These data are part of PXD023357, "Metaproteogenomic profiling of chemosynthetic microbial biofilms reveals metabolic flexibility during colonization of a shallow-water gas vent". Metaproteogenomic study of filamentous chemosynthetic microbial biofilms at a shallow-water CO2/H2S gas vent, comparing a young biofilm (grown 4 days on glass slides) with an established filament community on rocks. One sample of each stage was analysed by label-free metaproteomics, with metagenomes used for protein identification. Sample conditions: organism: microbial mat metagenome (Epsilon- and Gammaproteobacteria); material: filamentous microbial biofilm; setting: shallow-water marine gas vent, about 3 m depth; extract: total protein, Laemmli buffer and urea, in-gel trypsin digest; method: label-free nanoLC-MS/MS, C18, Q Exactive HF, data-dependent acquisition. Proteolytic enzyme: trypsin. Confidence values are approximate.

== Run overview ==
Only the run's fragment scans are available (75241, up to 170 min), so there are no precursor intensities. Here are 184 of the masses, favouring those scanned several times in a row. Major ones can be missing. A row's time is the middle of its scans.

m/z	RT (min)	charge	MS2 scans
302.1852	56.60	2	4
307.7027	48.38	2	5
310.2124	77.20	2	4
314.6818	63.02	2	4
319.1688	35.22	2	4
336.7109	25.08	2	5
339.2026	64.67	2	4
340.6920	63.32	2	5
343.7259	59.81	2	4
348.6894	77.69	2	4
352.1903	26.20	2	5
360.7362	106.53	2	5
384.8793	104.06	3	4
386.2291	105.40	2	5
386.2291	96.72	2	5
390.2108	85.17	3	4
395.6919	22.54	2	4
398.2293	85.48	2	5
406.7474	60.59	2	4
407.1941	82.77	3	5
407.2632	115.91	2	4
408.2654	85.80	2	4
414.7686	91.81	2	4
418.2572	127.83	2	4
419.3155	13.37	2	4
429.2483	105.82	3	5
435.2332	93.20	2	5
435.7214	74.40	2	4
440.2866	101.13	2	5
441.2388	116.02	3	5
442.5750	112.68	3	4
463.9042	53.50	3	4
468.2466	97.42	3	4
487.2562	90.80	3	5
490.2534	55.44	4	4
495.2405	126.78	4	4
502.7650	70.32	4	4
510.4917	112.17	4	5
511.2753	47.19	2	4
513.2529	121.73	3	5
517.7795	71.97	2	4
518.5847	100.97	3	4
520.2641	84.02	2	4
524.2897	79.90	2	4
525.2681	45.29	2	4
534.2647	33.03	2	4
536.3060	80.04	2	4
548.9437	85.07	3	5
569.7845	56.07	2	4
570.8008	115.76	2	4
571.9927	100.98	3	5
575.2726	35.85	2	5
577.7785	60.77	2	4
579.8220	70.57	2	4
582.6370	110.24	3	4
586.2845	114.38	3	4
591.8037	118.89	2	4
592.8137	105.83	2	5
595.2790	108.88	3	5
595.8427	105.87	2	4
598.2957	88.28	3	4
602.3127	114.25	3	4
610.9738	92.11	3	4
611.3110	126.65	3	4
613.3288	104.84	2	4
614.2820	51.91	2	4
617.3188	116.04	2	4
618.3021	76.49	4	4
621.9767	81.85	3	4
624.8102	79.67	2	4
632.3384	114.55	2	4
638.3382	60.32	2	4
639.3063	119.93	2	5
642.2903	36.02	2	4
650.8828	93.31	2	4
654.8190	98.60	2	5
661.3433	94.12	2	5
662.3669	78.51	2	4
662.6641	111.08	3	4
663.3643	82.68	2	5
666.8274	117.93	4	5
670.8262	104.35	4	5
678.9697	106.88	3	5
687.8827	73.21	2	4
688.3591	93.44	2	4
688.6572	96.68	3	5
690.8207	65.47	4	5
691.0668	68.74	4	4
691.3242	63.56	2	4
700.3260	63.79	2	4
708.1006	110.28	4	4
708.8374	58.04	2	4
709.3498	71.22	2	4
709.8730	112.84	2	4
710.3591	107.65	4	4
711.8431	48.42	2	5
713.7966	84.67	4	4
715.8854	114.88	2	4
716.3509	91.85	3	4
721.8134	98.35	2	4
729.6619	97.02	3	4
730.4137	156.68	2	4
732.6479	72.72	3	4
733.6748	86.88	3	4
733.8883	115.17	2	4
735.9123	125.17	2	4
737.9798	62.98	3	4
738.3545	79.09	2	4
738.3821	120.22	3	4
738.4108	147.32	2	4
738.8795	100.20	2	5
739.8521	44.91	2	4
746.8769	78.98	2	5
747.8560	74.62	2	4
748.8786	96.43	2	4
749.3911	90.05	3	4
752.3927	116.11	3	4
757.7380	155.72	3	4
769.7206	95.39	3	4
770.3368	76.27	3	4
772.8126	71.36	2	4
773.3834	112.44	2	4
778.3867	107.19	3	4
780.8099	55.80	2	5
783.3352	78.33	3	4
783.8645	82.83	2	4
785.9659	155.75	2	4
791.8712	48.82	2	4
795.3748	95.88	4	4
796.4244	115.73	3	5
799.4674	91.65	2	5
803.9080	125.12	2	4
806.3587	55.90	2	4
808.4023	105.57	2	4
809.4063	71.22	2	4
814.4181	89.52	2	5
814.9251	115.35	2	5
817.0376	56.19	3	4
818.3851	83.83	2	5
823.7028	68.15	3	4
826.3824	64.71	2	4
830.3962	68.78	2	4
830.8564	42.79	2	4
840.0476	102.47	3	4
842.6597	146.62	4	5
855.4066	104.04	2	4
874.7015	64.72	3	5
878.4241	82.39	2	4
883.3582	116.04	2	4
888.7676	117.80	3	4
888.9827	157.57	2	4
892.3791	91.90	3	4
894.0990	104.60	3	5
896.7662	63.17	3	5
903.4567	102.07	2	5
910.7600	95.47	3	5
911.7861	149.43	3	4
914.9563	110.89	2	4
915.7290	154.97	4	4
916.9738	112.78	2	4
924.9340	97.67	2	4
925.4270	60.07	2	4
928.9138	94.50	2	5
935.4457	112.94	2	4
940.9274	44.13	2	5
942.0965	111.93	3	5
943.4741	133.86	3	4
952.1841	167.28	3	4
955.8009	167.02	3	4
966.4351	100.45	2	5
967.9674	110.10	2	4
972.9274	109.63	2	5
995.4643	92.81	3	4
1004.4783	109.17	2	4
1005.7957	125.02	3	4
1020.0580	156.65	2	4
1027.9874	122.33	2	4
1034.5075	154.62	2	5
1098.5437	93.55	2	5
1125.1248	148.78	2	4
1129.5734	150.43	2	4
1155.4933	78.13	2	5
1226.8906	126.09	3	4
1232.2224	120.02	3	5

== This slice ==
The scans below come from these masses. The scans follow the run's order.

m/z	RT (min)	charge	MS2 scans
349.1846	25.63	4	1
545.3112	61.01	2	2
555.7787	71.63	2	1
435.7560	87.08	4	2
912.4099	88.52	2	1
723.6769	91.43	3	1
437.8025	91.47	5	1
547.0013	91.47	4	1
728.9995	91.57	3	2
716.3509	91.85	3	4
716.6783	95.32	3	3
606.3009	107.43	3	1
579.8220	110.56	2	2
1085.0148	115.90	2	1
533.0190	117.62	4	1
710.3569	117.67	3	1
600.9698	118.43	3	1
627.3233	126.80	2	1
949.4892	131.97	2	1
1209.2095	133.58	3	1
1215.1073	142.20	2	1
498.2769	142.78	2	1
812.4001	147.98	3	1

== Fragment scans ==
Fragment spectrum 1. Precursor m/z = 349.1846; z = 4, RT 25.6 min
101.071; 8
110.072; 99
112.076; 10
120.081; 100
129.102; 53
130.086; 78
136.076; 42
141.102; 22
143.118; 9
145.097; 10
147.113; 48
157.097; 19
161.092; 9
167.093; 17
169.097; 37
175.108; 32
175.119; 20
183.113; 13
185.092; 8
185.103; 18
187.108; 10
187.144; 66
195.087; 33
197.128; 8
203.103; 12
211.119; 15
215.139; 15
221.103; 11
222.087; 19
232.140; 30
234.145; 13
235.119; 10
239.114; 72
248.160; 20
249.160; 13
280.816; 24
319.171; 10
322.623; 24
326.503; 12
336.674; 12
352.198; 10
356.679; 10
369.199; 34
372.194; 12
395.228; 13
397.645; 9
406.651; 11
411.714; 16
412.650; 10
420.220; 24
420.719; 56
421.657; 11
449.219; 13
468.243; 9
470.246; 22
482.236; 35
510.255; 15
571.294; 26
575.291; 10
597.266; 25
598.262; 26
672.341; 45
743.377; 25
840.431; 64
Top hit: TTITHPATTTHGR [confident]
Annotated peaks:
| m/z | ion |
|---|---|
| 110.072 | Imm-H |
| 175.108 | a2 |
| 175.119 | y1 |
| 185.092 | b2-H2O |
| 185.103 | y3++ |
| 203.103 | b2 |
| 232.140 | y2 |
| 280.816 | y8+++ |
| 326.503 | y9+++ |
| 336.674 | y6++ |
| 352.198 | internal ITH |
| 369.199 | y3 |
| 372.194 | y7++ |
| 411.714 | y8-H2O++ |
| 420.719 | y8++ |
| 470.246 | y4 |
| 571.294 | y5 |
| 672.341 | y6 |
| 743.377 | y7 |
| 840.431 | y8 |

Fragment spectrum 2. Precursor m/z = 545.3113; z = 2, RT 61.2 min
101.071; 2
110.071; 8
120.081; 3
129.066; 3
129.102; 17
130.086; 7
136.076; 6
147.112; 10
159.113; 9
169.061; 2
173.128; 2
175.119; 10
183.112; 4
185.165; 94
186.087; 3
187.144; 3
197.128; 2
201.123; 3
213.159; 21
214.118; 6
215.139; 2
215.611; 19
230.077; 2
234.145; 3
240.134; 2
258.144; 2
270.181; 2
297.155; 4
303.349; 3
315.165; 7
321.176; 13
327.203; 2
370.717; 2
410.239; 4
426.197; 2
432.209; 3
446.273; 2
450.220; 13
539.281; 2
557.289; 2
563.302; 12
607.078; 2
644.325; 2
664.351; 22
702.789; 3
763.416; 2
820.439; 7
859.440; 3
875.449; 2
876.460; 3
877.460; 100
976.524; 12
Top hit: LVSNLLESSK [fairly confident]
Annotated peaks:
| m/z | ion |
|---|---|
| 129.102 | y1-H2O |
| 130.086 | y1-NH3 |
| 147.112 | y1 |
| 185.165 | a2 |
| 213.159 | b2 |
| 234.145 | y2 |
| 297.155 | internal SNL-H2O |
| 315.165 | internal SNL |
| 321.176 | y3 |
| 432.209 | y4-H2O |
| 450.220 | y4 |
| 563.302 | y5 |
| 877.460 | y8 |
| 976.524 | y9 |

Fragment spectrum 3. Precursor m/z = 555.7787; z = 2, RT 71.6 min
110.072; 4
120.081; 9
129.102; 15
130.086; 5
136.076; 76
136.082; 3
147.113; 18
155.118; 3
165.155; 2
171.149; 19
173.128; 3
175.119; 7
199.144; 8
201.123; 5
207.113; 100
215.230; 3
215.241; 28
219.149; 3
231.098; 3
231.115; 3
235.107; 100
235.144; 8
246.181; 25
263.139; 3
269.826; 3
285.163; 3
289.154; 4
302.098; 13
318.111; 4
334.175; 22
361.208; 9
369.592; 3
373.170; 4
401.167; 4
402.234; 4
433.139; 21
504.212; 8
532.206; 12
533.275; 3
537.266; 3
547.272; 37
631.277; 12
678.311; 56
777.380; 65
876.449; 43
Top hit: AYVVMGEDVK [confident]
Annotated peaks:
| m/z | ion |
|---|---|
| 129.102 | y1-H2O |
| 130.086 | y1-NH3 |
| 136.076 | Imm-Y |
| 147.113 | y1 |
| 171.149 | internal VV-CO |
| 199.144 | internal VV |
| 207.113 | a2 |
| 231.115 | internal VM |
| 235.107 | b2 |
| 235.144 | internal YV-CO |
| 246.181 | y2 |
| 263.139 | internal YV |
| 302.098 | internal GED |
| 318.111 | internal MGE |
| 334.175 | b3 |
| 361.208 | y3 |
| 401.167 | internal GEDV |
| 433.139 | internal MGED |
| 547.272 | y5 |
| 678.311 | y6 |
| 777.380 | y7 |
| 876.449 | y8 |

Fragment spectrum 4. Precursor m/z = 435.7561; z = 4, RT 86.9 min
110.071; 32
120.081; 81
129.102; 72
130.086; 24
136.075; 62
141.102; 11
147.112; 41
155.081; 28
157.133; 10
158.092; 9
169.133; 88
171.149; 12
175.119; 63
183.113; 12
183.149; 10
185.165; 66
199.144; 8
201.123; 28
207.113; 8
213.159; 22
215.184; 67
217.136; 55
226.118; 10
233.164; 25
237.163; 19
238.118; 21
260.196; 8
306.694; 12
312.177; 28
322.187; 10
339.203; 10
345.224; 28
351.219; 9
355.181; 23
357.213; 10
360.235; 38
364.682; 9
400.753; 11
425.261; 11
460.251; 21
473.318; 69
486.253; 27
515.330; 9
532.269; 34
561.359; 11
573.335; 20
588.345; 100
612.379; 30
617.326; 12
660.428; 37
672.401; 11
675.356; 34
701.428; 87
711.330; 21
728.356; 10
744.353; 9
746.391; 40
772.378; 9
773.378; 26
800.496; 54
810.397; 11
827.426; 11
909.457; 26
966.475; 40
Top hit: none found

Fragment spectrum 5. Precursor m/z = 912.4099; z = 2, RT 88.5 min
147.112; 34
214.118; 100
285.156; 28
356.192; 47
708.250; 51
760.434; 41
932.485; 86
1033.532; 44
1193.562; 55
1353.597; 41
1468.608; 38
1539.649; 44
Top hit: GGVAADC[Carbamidomethyl]C[Carbamidomethyl]TGDGC[Carbamidomethyl]GLLIK [confident]
Annotated peaks:
| m/z | ion |
|---|---|
| 147.112 | y1 |
| 214.118 | b3 |
| 285.156 | b4 |
| 356.192 | b5 |
| 760.434 | y7 |
| 932.485 | y9 |
| 1033.532 | y10 |
| 1193.562 | y11 |
| 1353.597 | y12 |
| 1468.608 | y13 |
| 1539.649 | y14 |

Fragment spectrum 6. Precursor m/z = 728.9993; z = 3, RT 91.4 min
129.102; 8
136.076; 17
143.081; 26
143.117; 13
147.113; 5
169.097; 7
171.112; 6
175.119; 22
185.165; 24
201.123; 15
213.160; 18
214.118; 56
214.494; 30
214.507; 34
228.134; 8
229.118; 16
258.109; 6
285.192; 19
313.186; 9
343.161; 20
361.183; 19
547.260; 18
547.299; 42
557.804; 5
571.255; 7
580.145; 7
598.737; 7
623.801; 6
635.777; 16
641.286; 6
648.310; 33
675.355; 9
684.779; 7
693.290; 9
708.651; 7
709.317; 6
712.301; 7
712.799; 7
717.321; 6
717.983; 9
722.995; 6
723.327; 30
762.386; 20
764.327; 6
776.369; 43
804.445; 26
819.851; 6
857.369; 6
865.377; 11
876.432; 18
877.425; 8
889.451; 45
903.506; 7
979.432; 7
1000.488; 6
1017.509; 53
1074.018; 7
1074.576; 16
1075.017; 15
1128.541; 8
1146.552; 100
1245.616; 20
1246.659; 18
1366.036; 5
Top hit: GGLDLTKDDENINSQPFQR plus a calcium ion in place of two protons (+37.947 Da), site not determined [fairly confident]
Annotated peaks:
| m/z | ion |
|---|---|
| 175.119 | y1 |
| 228.134 | b3 |
| 343.161 | b4 |
| 547.299 | y4 |
| 598.737 | b11++ |
| 635.777 | y10++ |
| 675.355 | y5 |
| 684.779 | y11-NH3++ |
| 693.290 | y11++ |
| 712.301 | b13++ |
| 712.799 | b13++ iso1 |
| 722.995 | precursor-H2O+++ |
| 723.327 | precursor-NH3+++ |
| 762.386 | y6 |
| 819.851 | b15++ |
| 865.377 | y14++ |
| 876.432 | y7 |
| 979.432 | y16++ |

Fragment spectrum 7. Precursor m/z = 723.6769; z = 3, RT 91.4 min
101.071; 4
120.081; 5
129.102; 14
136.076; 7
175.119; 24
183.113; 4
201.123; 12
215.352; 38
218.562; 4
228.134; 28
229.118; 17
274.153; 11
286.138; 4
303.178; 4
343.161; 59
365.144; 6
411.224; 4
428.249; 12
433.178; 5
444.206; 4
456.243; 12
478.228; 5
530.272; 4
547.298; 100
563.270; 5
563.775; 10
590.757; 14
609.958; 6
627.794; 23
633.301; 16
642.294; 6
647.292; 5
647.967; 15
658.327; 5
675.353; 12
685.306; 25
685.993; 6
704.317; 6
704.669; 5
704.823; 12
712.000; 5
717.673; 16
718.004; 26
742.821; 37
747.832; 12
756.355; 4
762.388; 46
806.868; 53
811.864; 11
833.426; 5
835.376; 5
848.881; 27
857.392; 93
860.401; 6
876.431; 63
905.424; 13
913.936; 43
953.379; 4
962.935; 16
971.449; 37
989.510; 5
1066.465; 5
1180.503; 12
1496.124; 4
Relative to scan 6, this peptide measures about 15.97 Da lighter. Recurring here: scan 6's b3, b4, y1, y4, y5, y6 and y7. Shifted by that mass, divided by the ion's charge: scan 6's b11++ to 590.757, b13++ to 704.317, b15++ to 811.864, y10++ to 627.794, y11++ to 685.306.
Top hit: GGLDLTKDDENINSQPFQR and a sodium ion in place of a proton (+21.982 Da), position not fixed by the fragments [fairly confident]
Annotated peaks:
| m/z | ion |
|---|---|
| 101.071 | Imm-Q |
| 120.081 | Imm-F |
| 175.119 | y1 |
| 201.123 | internal LD-CO |
| 228.134 | b3 |
| 229.118 | internal LD |
| 274.153 | y4++ |
| 286.138 | internal GLD |
| 303.178 | y2 |
| 343.161 | b4 |
| 428.249 | a5 |
| 456.243 | b5 |
| 530.272 | y4-NH3 |
| 547.298 | y4 |
| 590.757 | b11++ |
| 627.794 | y10++ |
| 647.292 | b12++ |
| 647.967 | y16+++ |
| 658.327 | y5-NH3 |
| 675.353 | y5 |
| 685.306 | y11++ |
| 704.317 | b13++ |
| 704.669 | y18+++ |
| 717.673 | precursor-H2O+++ |
| 718.004 | precursor-NH3+++ |
| 742.821 | y12++ |
| 747.832 | b14++ |
| 762.388 | y6 |
| 806.868 | y13++ |
| 811.864 | b15++ |
| 848.881 | y14-NH3++ |
| 857.392 | y14++ |
| 860.401 | b16++ |
| 876.431 | y7 |
| 905.424 | y15-NH3++ |
| 913.936 | y15++ |
| 962.935 | y16-NH3++ |
| 971.449 | y16++ |
| 989.510 | y8 |
| 1066.465 | b10 |
| 1180.503 | b11 |

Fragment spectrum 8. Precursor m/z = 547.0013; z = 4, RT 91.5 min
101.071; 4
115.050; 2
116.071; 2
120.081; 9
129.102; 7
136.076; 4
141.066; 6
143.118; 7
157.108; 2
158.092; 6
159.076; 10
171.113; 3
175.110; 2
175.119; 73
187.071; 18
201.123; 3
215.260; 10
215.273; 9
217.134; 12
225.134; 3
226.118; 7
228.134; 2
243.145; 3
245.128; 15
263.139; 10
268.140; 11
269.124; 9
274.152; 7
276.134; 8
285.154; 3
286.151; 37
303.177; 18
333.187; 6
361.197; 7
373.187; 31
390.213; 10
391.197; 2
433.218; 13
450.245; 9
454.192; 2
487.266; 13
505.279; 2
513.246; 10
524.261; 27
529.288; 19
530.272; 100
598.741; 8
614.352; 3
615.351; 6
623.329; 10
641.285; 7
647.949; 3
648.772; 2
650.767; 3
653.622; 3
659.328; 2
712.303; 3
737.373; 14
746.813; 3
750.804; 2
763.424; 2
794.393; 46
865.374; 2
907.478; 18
The same neutral mass as scan 6, at another charge and at about the same time. A modification may sit on another residue here, which would move the fragments between the two sites. The peaks in common include that scan's b3, b11++, b13++, y1 and y14++.
Top hit: GGLDLTKDDENINSQPFQR + a calcium ion in place of two protons (+37.947 Da) (site open) [fairly confident]
Annotated peaks:
| m/z | ion |
|---|---|
| 101.071 | Imm-Q |
| 115.050 | b2 |
| 120.081 | Imm-F |
| 143.118 | internal GL-CO |
| 157.108 | y1-H2O |
| 158.092 | y1-NH3 |
| 171.113 | internal GL |
| 175.119 | y1 |
| 217.134 | internal PF-CO |
| 226.118 | internal QP |
| 228.134 | b3 |
| 245.128 | internal PF |
| 274.152 | y4++ |
| 276.134 | internal FQ |
| 286.151 | y2-NH3 |
| 303.177 | y2 |
| 373.187 | y6-NH3++ |
| 433.218 | y3-NH3 |
| 450.245 | y3 |
| 529.288 | y4-H2O |
| 530.272 | y4-NH3 |
| 598.741 | b11++ |
| 712.303 | b13++ |
| 746.813 | b14-H2O++ |
| 750.804 | y12++ |
| 865.374 | y14++ |

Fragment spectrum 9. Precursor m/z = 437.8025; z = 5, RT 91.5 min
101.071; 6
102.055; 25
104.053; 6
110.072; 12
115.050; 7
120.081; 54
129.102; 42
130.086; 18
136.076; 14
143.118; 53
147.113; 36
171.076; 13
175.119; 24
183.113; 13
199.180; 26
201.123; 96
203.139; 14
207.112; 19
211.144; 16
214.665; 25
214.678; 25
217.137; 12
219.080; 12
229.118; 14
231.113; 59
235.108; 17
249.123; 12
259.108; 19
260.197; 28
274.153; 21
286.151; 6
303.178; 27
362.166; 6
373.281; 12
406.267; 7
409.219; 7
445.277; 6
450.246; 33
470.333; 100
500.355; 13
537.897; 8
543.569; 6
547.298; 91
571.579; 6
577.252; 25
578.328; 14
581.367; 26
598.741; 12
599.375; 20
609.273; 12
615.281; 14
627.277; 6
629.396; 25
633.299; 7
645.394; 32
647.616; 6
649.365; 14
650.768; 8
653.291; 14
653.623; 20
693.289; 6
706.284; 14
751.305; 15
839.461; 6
The same neutral mass as scan 8, in a different charge state and at about the same time. A modification may sit on another residue here, which would move the fragments between the two sites. The peaks in common include that scan's b2, b11++, y1, y2, y3 and y4++.
Top hit: GGLDLTKDDENINSQPFQR and a calcium ion in place of two protons (+37.947 Da), position not fixed by the fragments [fairly confident]
Annotated peaks:
| m/z | ion |
|---|---|
| 101.071 | Imm-Q |
| 102.055 | Imm-E |
| 115.050 | b2 |
| 120.081 | Imm-F |
| 175.119 | y1 |
| 274.153 | y4++ |
| 286.151 | y2-NH3 |
| 303.178 | y2 |
| 450.246 | y3 |
| 543.569 | y13+++ |
| 547.298 | y4 |
| 577.252 | y14+++ |
| 598.741 | b11++ |
| 653.291 | y16+++ |
| 653.623 | y16+++ iso1 |
| 693.289 | y11++ |

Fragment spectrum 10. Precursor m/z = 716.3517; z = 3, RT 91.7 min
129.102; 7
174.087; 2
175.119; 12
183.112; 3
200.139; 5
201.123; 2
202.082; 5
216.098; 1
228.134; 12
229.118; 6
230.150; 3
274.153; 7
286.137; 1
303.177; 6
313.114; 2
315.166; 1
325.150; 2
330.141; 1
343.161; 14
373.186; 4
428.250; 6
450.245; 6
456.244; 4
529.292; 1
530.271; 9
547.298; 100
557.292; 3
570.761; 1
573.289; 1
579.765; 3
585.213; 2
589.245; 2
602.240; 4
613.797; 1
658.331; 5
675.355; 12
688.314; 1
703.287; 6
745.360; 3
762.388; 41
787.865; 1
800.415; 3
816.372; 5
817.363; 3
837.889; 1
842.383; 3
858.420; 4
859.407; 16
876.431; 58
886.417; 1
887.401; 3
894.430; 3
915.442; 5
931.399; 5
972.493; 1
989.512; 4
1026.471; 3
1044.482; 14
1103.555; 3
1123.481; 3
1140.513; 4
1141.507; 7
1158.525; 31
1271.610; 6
Against scan 7, this peptide measures about 21.98 Da lighter. The peaks in common include that scan's y1, y2, y4, y4++, y5, y6, y7 and y8. Shifted by that mass, divided by the ion's charge: scan 7's b10 to 1044.482, b11 to 1158.525, b11++ to 579.765.
Top hit: GGLDLTKDDENINSQPFQR [confident]
Annotated peaks:
| m/z | ion |
|---|---|
| 174.087 | internal NS-CO |
| 175.119 | y1 |
| 200.139 | a3 |
| 201.123 | internal LD-CO |
| 202.082 | internal NS |
| 216.098 | internal SQ |
| 228.134 | b3 |
| 229.118 | internal LD |
| 230.150 | internal TK |
| 274.153 | y4++ |
| 286.137 | internal GLD |
| 303.177 | y2 |
| 315.166 | a4 |
| 325.150 | b4-H2O |
| 330.141 | internal NSQ |
| 343.161 | b4 |
| 373.186 | y6-NH3++ |
| 428.250 | a5 |
| 450.245 | y3 |
| 456.244 | b5 |
| 530.271 | y4-NH3 |
| 547.298 | y4 |
| 557.292 | b6 |
| 570.761 | b11-H2O++ |
| 579.765 | b11++ |
| 658.331 | y5-NH3 |
| 675.355 | y5 |
| 745.360 | y6-NH3 |
| 762.388 | y6 |
| 800.415 | b8 |
| 837.889 | y14-NH3++ |
| 858.420 | y7-H2O |
| 859.407 | y7-NH3 |
| 876.431 | y7 |
| 894.430 | y15-NH3++ |
| 915.442 | b9 |
| 972.493 | y8-NH3 |
| 989.512 | y8 |
| 1026.471 | b10-H2O |
| 1044.482 | b10 |
| 1103.555 | y9 |
| 1140.513 | b11-H2O |
| 1141.507 | b11-NH3 |
| 1158.525 | b11 |
| 1271.610 | b12 |

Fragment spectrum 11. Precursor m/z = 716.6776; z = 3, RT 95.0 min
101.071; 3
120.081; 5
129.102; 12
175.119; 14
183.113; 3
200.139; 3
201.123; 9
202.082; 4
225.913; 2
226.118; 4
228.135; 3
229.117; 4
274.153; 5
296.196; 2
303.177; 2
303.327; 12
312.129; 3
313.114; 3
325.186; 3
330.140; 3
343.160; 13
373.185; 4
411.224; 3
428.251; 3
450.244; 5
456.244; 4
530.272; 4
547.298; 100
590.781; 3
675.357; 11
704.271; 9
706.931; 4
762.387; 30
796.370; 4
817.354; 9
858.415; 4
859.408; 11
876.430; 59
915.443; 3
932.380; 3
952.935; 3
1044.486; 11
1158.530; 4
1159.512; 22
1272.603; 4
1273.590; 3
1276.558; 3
Against scan 10, the neutral mass is about 0.98 Da heavier. Shared peaks include scan 10's y1, y2, y3, y4, y4++, y5, y6 and y7. Moved by the same mass: that scan's b11 to 1159.512, b12 to 1272.603.
Top hit: GGLDLTKDDEN[Deamidated]INSQPFQR [fairly confident]
Annotated peaks:
| m/z | ion |
|---|---|
| 101.071 | Imm-Q |
| 120.081 | Imm-F |
| 175.119 | y1 |
| 200.139 | a3 |
| 201.123 | internal LD-CO |
| 202.082 | internal NS |
| 226.118 | internal QP |
| 228.135 | b3 |
| 229.117 | internal LD |
| 274.153 | y4++ |
| 303.177 | y2 |
| 312.129 | internal NSQ-H2O |
| 330.140 | internal NSQ |
| 343.160 | b4 |
| 373.185 | y6-NH3++ |
| 428.251 | a5 |
| 450.244 | y3 |
| 456.244 | b5 |
| 530.272 | y4-NH3 |
| 547.298 | y4 |
| 675.357 | y5 |
| 762.387 | y6 |
| 796.370 | y13++ |
| 858.415 | y7-H2O |
| 859.408 | y7-NH3 |
| 876.430 | y7 |
| 915.443 | b9 |
| 1044.486 | b10 |
| 1159.512 | b11 |
| 1272.603 | b12 |

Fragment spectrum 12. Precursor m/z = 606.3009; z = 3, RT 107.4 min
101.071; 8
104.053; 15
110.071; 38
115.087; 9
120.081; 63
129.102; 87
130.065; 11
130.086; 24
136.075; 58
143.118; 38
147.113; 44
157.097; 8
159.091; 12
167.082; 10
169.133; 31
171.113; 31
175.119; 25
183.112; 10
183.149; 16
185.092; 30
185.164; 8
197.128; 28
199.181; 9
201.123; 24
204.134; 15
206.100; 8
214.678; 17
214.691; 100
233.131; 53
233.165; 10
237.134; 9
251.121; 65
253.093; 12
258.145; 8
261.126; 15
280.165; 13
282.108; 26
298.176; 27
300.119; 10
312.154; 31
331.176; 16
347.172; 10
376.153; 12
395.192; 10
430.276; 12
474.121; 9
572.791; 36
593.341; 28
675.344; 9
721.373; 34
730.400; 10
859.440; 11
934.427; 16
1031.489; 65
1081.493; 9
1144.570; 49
Top hit: M[Oxidation]LDPSIIGDEHYAIAR [confident]
Annotated peaks:
| m/z | ion |
|---|---|
| 104.053 | Imm-M |
| 110.071 | Imm-H |
| 136.075 | Imm-Y |
| 175.119 | y1 |
| 197.128 | b2-CH4SO |
| 233.131 | a2 |
| 261.126 | b2 |
| 280.165 | internal PSI-H2O |
| 282.108 | internal DPS-H2O |
| 298.176 | internal PSI |
| 300.119 | internal DPS |
| 312.154 | b3-CH4SO |
| 376.153 | b3 |
| 430.276 | y4 |
| 572.791 | y10++ |
| 593.341 | y5 |
| 721.373 | y13++ |
| 730.400 | y6 |
| 859.440 | y7 |
| 1031.489 | y9 |
| 1144.570 | y10 |

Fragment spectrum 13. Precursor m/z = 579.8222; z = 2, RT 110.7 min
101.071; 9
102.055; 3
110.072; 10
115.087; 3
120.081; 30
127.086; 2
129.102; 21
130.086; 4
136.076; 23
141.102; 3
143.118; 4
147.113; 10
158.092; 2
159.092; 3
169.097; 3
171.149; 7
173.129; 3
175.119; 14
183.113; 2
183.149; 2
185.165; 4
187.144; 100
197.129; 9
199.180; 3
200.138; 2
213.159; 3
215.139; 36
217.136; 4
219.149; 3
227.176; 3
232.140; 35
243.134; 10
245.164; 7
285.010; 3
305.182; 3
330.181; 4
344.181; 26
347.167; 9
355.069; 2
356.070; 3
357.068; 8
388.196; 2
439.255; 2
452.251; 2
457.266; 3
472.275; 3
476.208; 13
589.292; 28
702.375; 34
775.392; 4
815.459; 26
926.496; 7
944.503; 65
Top hit: TLEILENAQK [fairly confident]
Annotated peaks:
| m/z | ion |
|---|---|
| 101.071 | Imm-Q |
| 102.055 | Imm-E |
| 129.102 | y1-H2O |
| 130.086 | y1-NH3 |
| 147.113 | y1 |
| 187.144 | a2 |
| 197.129 | b2-H2O |
| 199.180 | internal IL-CO |
| 215.139 | b2 |
| 227.176 | internal IL |
| 243.134 | internal LE |
| 344.181 | b3 |
| 439.255 | b4-H2O |
| 457.266 | b4 |
| 589.292 | y5 |
| 702.375 | y6 |
| 815.459 | y7 |
| 926.496 | y8-H2O |
| 944.503 | y8 |

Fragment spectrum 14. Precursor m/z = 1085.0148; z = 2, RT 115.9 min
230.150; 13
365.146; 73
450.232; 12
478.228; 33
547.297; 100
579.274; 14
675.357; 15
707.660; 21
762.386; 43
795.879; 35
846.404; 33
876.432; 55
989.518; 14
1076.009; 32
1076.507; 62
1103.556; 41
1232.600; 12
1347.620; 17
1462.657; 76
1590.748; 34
Same neutral mass as scan 7, in a different charge state, but 24 min later. A modification may sit on another residue here, which would move the fragments between the two sites. The peaks in common include scan 7's y4, y5, y6, y7 and y8.
Top hit: GGLDLTKDDENINSQPFQR with a sodium ion in place of a proton (+21.982 Da); the site is not settled [fairly confident]
Annotated peaks:
| m/z | ion |
|---|---|
| 230.150 | internal TK |
| 365.146 | b4 |
| 450.232 | a5 |
| 478.228 | b5 |
| 547.297 | y4 |
| 579.274 | b6 |
| 675.357 | y5 |
| 762.386 | y6 |
| 795.879 | y13++ |
| 846.404 | y14++ |
| 876.432 | y7 |
| 989.518 | y8 |
| 1076.009 | precursor-H2O++ |
| 1076.507 | precursor-NH3++ |
| 1103.556 | y9 |
| 1232.600 | y10 |
| 1347.620 | y11 |
| 1462.657 | y12 |
| 1590.748 | y13 |

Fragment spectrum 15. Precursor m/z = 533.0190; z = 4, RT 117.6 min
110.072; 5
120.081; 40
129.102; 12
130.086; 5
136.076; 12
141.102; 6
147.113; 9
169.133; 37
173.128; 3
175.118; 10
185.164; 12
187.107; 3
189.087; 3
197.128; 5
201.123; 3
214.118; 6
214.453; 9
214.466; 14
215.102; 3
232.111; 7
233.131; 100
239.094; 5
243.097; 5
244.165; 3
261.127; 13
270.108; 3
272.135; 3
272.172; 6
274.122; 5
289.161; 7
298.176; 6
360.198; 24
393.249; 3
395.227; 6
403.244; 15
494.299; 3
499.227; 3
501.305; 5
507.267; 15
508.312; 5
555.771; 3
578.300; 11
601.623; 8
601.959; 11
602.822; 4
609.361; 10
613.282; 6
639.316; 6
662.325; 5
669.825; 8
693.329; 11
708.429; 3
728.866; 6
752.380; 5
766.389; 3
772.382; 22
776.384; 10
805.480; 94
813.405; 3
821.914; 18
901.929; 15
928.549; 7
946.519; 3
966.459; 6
Top hit: GGVIC[Carbamidomethyl]VSHDRELIDAFANR [confident]
Annotated peaks:
| m/z | ion |
|---|---|
| 110.072 | Imm-H |
| 120.081 | Imm-F |
| 175.118 | y1 |
| 214.118 | b3 |
| 272.135 | y2-NH3 |
| 289.161 | y2 |
| 360.198 | y3 |
| 507.267 | y4 |
| 578.300 | y5 |
| 601.623 | y15+++ |
| 601.959 | y15+++ iso1 |
| 602.822 | y10++ |
| 639.316 | y16+++ |
| 662.325 | b12++ |
| 693.329 | y6 |
| 728.866 | y12++ |
| 772.382 | y13++ |
| 776.384 | b14++ |
| 813.405 | y14-NH3++ |
| 821.914 | y14++ |
| 901.929 | y15++ |

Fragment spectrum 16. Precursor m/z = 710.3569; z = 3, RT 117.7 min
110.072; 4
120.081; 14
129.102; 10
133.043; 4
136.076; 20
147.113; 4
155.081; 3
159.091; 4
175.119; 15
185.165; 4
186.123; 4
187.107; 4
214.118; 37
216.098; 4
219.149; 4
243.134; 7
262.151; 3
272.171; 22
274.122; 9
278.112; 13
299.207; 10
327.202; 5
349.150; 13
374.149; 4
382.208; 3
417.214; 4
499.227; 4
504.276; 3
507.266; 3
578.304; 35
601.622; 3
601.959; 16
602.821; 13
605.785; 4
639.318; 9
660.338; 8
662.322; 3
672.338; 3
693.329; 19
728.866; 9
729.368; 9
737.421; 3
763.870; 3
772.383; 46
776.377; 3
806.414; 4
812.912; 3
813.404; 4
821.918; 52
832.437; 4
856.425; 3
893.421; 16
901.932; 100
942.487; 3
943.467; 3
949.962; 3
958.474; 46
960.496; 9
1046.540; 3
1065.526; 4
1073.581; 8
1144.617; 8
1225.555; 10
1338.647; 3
The same neutral mass as scan 15, at another charge and at about the same time. The peaks in common include scan 15's y5, y6, y10++, y12++, y13++, y14++, y15++ and y16+++.
Top hit: GGVIC[Carbamidomethyl]VSHDRELIDAFANR [confident]
Annotated peaks:
| m/z | ion |
|---|---|
| 110.072 | Imm-H |
| 120.081 | Imm-F |
| 133.043 | Imm-C(cam) |
| 175.119 | y1 |
| 186.123 | a3 |
| 187.107 | internal VS |
| 214.118 | b3 |
| 243.134 | internal EL |
| 274.122 | internal IC[Carbamidomethyl] |
| 299.207 | a4 |
| 327.202 | b4 |
| 507.266 | y4 |
| 578.304 | y5 |
| 602.821 | y10++ |
| 605.785 | b11++ |
| 639.318 | y16+++ |
| 660.338 | y11++ |
| 662.322 | b12++ |
| 672.338 | y17+++ |
| 693.329 | y6 |
| 728.866 | y12++ |
| 729.368 | y12++ iso1 |
| 763.870 | y13-NH3++ |
| 772.383 | y13++ |
| 776.377 | b14++ |
| 806.414 | y7 |
| 812.912 | y14-H2O++ |
| 813.404 | y14-NH3++ |
| 821.918 | y14++ |
| 893.421 | y15-NH3++ |
| 901.932 | y15++ |
| 949.962 | y16-NH3++ |
| 958.474 | y16++ |

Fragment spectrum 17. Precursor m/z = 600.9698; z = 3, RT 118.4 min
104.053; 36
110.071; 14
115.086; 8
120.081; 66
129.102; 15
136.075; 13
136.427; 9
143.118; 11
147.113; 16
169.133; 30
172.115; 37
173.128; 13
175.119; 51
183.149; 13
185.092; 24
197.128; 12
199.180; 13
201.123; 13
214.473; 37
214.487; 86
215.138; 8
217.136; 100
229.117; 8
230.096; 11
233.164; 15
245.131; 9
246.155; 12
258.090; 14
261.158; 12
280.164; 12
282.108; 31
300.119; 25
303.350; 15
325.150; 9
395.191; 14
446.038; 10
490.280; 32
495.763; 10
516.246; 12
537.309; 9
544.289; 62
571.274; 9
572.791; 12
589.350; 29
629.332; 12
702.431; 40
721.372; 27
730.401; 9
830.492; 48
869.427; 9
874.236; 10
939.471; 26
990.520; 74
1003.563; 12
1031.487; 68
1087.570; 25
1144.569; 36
Compared with scan 12, this peptide measures about 15.99 Da lighter. The peaks in common include that scan's y1, y6, y9, y10, y10++ and y13++. Moved by the same mass: that scan's b2 to 245.131.
Top hit: MLDPSIIGDEHYAIAR [confident]
Annotated peaks:
| m/z | ion |
|---|---|
| 104.053 | Imm-M |
| 110.071 | Imm-H |
| 136.075 | Imm-Y |
| 175.119 | y1 |
| 217.136 | a2 |
| 245.131 | b2 |
| 246.155 | y2 |
| 282.108 | internal DPS-H2O |
| 300.119 | internal DPS |
| 516.246 | y9++ |
| 572.791 | y10++ |
| 629.332 | y11++ |
| 721.372 | y13++ |
| 730.401 | y6 |
| 1031.487 | y9 |
| 1144.569 | y10 |
Further peaks fit a co-eluting peptide: IPC[Carbamidomethyl]QLVLMAR (2+, m/z 600.83): y4 490.280, y5 589.350, y6 702.431, y7 830.492, y8 990.520, y9 1087.570

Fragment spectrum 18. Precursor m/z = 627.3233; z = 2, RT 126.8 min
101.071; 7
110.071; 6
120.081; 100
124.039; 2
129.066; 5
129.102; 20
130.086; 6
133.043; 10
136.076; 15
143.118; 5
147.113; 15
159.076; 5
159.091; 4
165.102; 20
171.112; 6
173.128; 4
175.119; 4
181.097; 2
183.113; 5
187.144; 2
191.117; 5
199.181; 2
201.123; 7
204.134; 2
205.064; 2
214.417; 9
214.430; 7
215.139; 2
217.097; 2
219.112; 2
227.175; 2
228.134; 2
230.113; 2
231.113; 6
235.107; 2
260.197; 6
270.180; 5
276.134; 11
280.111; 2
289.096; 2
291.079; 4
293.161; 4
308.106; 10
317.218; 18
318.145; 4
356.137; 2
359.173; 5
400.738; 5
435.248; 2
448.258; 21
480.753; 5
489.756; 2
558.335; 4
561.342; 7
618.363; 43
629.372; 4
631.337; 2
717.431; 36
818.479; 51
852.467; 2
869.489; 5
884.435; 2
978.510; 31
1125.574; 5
Top hit: GAFC[Carbamidomethyl]TVGLMGLK [confident]
Annotated peaks:
| m/z | ion |
|---|---|
| 101.071 | a2 |
| 120.081 | Imm-F |
| 129.066 | b2 |
| 129.102 | y1-H2O |
| 130.086 | y1-NH3 |
| 133.043 | Imm-C(cam) |
| 143.118 | internal GL-CO |
| 147.113 | y1 |
| 171.112 | internal GL |
| 173.128 | internal TV-CO |
| 183.113 | internal TV-H2O |
| 191.117 | internal AF-CO |
| 201.123 | internal TV |
| 219.112 | internal AF |
| 260.197 | y2 |
| 270.180 | internal VGL |
| 276.134 | b3 |
| 280.111 | internal FC[Carbamidomethyl]-CO |
| 308.106 | internal FC[Carbamidomethyl] |
| 317.218 | y3 |
| 359.173 | internal GLMG |
| 400.738 | y8-H2O++ |
| 448.258 | y4 |
| 480.753 | y9-H2O++ |
| 489.756 | y9++ |
| 561.342 | y5 |
| 618.363 | y6 |
| 717.431 | y7 |
| 818.479 | y8 |
| 978.510 | y9 |
| 1125.574 | y10 |

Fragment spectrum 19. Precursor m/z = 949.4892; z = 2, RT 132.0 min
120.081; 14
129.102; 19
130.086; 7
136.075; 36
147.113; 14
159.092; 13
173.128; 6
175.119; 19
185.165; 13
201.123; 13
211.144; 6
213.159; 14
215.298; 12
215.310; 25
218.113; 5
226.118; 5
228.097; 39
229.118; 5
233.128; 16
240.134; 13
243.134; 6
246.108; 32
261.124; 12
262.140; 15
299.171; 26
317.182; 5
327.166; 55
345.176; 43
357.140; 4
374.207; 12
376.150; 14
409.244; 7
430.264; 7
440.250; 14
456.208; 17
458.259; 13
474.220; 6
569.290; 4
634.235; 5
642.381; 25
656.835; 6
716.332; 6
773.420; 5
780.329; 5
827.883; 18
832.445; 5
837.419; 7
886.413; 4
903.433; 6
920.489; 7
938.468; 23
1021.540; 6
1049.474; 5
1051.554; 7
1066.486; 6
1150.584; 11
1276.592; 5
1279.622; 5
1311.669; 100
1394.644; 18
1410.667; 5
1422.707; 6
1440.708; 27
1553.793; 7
Top hit: SGTVIEPYLTNQWYVK [confident]
Annotated peaks:
| m/z | ion |
|---|---|
| 129.102 | y1-H2O |
| 130.086 | y1-NH3 |
| 136.075 | Imm-Y |
| 147.113 | y1 |
| 159.092 | Imm-W |
| 173.128 | internal TV-CO |
| 185.165 | internal VI-CO |
| 201.123 | internal TV |
| 213.159 | internal VI |
| 218.113 | a3 |
| 228.097 | b3-H2O |
| 233.128 | internal PY-CO |
| 243.134 | internal IE |
| 246.108 | b3 |
| 261.124 | internal PY |
| 317.182 | a4 |
| 327.166 | b4-H2O |
| 345.176 | b4 |
| 374.207 | internal PYL |
| 409.244 | y3 |
| 430.264 | a5 |
| 440.250 | b5-H2O |
| 458.259 | b5 |
| 569.290 | b6-H2O |
| 837.419 | y6 |
| 938.468 | y7 |
| 1051.554 | y8 |
| 1311.669 | y10 |
| 1422.707 | y11-H2O |
| 1440.708 | y11 |
| 1553.793 | y12 |

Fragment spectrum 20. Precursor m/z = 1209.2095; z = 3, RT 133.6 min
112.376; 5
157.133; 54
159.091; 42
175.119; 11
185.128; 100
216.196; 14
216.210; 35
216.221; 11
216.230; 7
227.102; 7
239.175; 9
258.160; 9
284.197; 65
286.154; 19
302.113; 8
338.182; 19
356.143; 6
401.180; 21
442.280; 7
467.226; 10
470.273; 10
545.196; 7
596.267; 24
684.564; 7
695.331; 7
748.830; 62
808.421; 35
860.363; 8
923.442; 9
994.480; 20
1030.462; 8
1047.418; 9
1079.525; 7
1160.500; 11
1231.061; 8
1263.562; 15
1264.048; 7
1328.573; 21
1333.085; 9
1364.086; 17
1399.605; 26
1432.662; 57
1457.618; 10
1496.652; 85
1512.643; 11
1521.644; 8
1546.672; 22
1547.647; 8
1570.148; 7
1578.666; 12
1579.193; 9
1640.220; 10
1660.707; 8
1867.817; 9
Top hit: AIVWDQDAAMGSNYHVEEIPEDMVEISET[Formyl]YR [tentative]
Annotated peaks:
| m/z | ion |
|---|---|
| 157.133 | a2 |
| 159.091 | Imm-W |
| 175.119 | y1 |
| 185.128 | b2 |
| 227.102 | internal PE |
| 258.160 | internal VW-CO |
| 284.197 | b3 |
| 286.154 | internal VW |
| 302.113 | internal WD |
| 338.182 | y2 |
| 401.180 | internal VWD |
| 442.280 | a4 |
| 467.226 | y3 |
| 470.273 | b4 |
| 545.196 | internal WDQD |
| 596.267 | y4 |
| 748.830 | y12++ |
| 1328.573 | y22++ |
| 1364.086 | y23++ |
| 1399.605 | y11 |
| 1496.652 | y12 |
| 1512.643 | y26-NH3++ |
| 1570.148 | y27-NH3++ |
| 1578.666 | y27++ |
| 1867.817 | y15 |

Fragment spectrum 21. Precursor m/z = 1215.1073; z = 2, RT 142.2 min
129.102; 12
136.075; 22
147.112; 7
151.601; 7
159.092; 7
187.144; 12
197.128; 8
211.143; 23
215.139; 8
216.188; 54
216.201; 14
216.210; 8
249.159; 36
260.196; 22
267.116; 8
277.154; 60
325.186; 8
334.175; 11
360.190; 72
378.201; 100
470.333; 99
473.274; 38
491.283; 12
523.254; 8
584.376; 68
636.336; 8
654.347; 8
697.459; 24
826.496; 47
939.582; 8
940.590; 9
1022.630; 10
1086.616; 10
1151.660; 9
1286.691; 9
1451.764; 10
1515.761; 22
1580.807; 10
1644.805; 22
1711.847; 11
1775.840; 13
Top hit: LYTLYMENDAEM[Oxidation]IEINPLIK [confident]
Annotated peaks:
| m/z | ion |
|---|---|
| 129.102 | y1-H2O |
| 136.075 | Imm-Y |
| 147.112 | y1 |
| 187.144 | internal TL-CO |
| 197.128 | internal TL-H2O |
| 211.143 | internal PL |
| 215.139 | internal TL |
| 249.159 | a2 |
| 260.196 | y2 |
| 277.154 | b2 |
| 325.186 | internal INP |
| 360.190 | b3-H2O |
| 378.201 | b3 |
| 470.333 | y4 |
| 473.274 | b4-H2O |
| 491.283 | b4 |
| 584.376 | y5 |
| 636.336 | b5-H2O |
| 654.347 | b5 |
| 697.459 | y6 |
| 826.496 | y7 |
| 939.582 | y8 |
| 940.590 | y8 iso1 |
| 1086.616 | y9 |
| 1151.660 | y10-CH4SO |
| 1286.691 | y11 |
| 1451.764 | y13-CH4SO |
| 1515.761 | y13 |
| 1580.807 | y14-CH4SO |
| 1644.805 | y14 |
| 1711.847 | y15-CH4SO |
| 1775.840 | y15 |

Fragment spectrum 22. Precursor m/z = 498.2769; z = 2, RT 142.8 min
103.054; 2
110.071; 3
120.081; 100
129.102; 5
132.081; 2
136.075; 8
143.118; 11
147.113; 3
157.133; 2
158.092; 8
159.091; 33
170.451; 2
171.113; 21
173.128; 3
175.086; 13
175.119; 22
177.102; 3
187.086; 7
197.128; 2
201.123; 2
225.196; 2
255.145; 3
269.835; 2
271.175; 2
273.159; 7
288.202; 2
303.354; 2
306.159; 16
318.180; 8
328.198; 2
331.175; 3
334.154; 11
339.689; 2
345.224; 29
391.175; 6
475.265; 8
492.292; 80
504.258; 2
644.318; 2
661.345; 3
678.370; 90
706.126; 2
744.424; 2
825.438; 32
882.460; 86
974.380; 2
Top hit: LGFWFGIR [confident]
Annotated peaks:
| m/z | ion |
|---|---|
| 120.081 | Imm-F |
| 143.118 | a2 |
| 158.092 | y1-NH3 |
| 159.091 | Imm-W |
| 171.113 | b2 |
| 175.119 | y1 |
| 271.175 | y2-NH3 |
| 288.202 | y2 |
| 306.159 | internal FW-CO |
| 318.180 | b3 |
| 328.198 | y3-NH3 |
| 331.175 | y5-NH3++ |
| 334.154 | internal FW |
| 339.689 | y5++ |
| 345.224 | y3 |
| 391.175 | internal GFW |
| 475.265 | y4-NH3 |
| 492.292 | y4 |
| 504.258 | b4 |
| 661.345 | y5-NH3 |
| 678.370 | y5 |
| 825.438 | y6 |
| 882.460 | y7 |

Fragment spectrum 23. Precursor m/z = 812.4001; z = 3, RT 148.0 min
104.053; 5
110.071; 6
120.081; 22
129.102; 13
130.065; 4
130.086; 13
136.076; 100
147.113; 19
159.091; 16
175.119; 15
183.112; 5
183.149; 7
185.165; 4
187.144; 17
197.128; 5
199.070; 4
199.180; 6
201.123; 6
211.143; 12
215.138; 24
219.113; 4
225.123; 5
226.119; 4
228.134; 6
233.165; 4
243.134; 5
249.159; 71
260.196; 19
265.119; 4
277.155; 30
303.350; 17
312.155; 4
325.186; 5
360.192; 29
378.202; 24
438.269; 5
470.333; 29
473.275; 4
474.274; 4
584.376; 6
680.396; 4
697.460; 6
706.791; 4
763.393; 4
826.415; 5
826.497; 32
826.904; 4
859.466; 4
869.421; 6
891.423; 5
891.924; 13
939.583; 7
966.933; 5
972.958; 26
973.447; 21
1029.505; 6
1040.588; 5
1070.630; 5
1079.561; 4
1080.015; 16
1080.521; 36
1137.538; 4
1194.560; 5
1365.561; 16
Compared with scan 21, the neutral mass is about 5.98 Da heavier. The peaks in common include that scan's b3, y1, y2, y4, y5, y6, y7 and y8.
Top hit: LYTLYMENDAEMIEINPLIK with a sodium ion in place of a proton (+21.982 Da); the site is not settled [fairly confident]
Annotated peaks:
| m/z | ion |
|---|---|
| 104.053 | Imm-M |
| 129.102 | y1-H2O |
| 130.086 | y1-NH3 |
| 136.076 | Imm-Y |
| 147.113 | y1 |
| 183.149 | internal PL-CO |
| 187.144 | y3++ |
| 197.128 | internal TL-H2O |
| 211.143 | internal PL |
| 215.138 | internal TL |
| 225.123 | internal IE-H2O |
| 228.134 | internal IN |
| 243.134 | internal IE |
| 249.159 | a2 |
| 260.196 | y2 |
| 265.119 | internal YT |
| 277.155 | b2 |
| 325.186 | internal INP |
| 360.192 | b3-H2O |
| 378.202 | b3 |
| 438.269 | internal INPL |
| 470.333 | y4 |
| 473.275 | b4-H2O |
| 584.376 | y5 |
| 697.460 | y6 |
| 826.497 | y7 |
| 891.423 | y15++ |
| 939.583 | y8 |
| 972.958 | y16++ |
| 1029.505 | y17++ |
| 1070.630 | y9 |
| 1080.015 | y18++ |
| 1080.521 | y18++ iso1 |
| 1365.561 | b11 |

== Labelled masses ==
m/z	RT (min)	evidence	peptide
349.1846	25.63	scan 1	TTITHPATTTHGR
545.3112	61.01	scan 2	LVSNLLESSK
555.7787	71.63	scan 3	AYVVMGEDVK
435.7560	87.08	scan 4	unknown
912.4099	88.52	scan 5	GGVAADC[Carbamidomethyl]C[Carbamidomethyl]TGDGC[Carbamidomethyl]GLLIK
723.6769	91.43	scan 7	GGLDLTKDDENINSQPFQR + a sodium ion in place of a proton (+21.982 Da) (site open)
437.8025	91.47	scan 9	GGLDLTKDDENINSQPFQR, carrying a calcium ion in place of two protons (+37.947 Da) at an undetermined site
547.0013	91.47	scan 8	GGLDLTKDDENINSQPFQR + a calcium ion in place of two protons (+37.947 Da) (site open)
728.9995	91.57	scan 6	GGLDLTKDDENINSQPFQR and a calcium ion in place of two protons (+37.947 Da), position not fixed by the fragments
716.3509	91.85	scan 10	GGLDLTKDDENINSQPFQR
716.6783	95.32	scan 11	GGLDLTKDDEN[Deamidated]INSQPFQR
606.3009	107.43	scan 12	M[Oxidation]LDPSIIGDEHYAIAR
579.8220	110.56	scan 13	TLEILENAQK
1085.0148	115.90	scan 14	GGLDLTKDDENINSQPFQR with a sodium ion in place of a proton (+21.982 Da) (unlocalised)
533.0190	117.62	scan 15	GGVIC[Carbamidomethyl]VSHDRELIDAFANR
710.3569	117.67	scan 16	GGVIC[Carbamidomethyl]VSHDRELIDAFANR
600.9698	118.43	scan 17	MLDPSIIGDEHYAIAR
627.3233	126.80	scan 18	GAFC[Carbamidomethyl]TVGLMGLK
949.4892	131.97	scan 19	SGTVIEPYLTNQWYVK
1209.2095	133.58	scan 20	AIVWDQDAAMGSNYHVEEIPEDMVEISET[Formyl]YR (only a guess)
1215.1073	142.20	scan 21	LYTLYMENDAEM[Oxidation]IEINPLIK
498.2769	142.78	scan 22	LGFWFGIR
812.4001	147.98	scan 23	LYTLYMENDAEMIEINPLIK with a sodium ion in place of a proton (+21.982 Da) (unlocalised)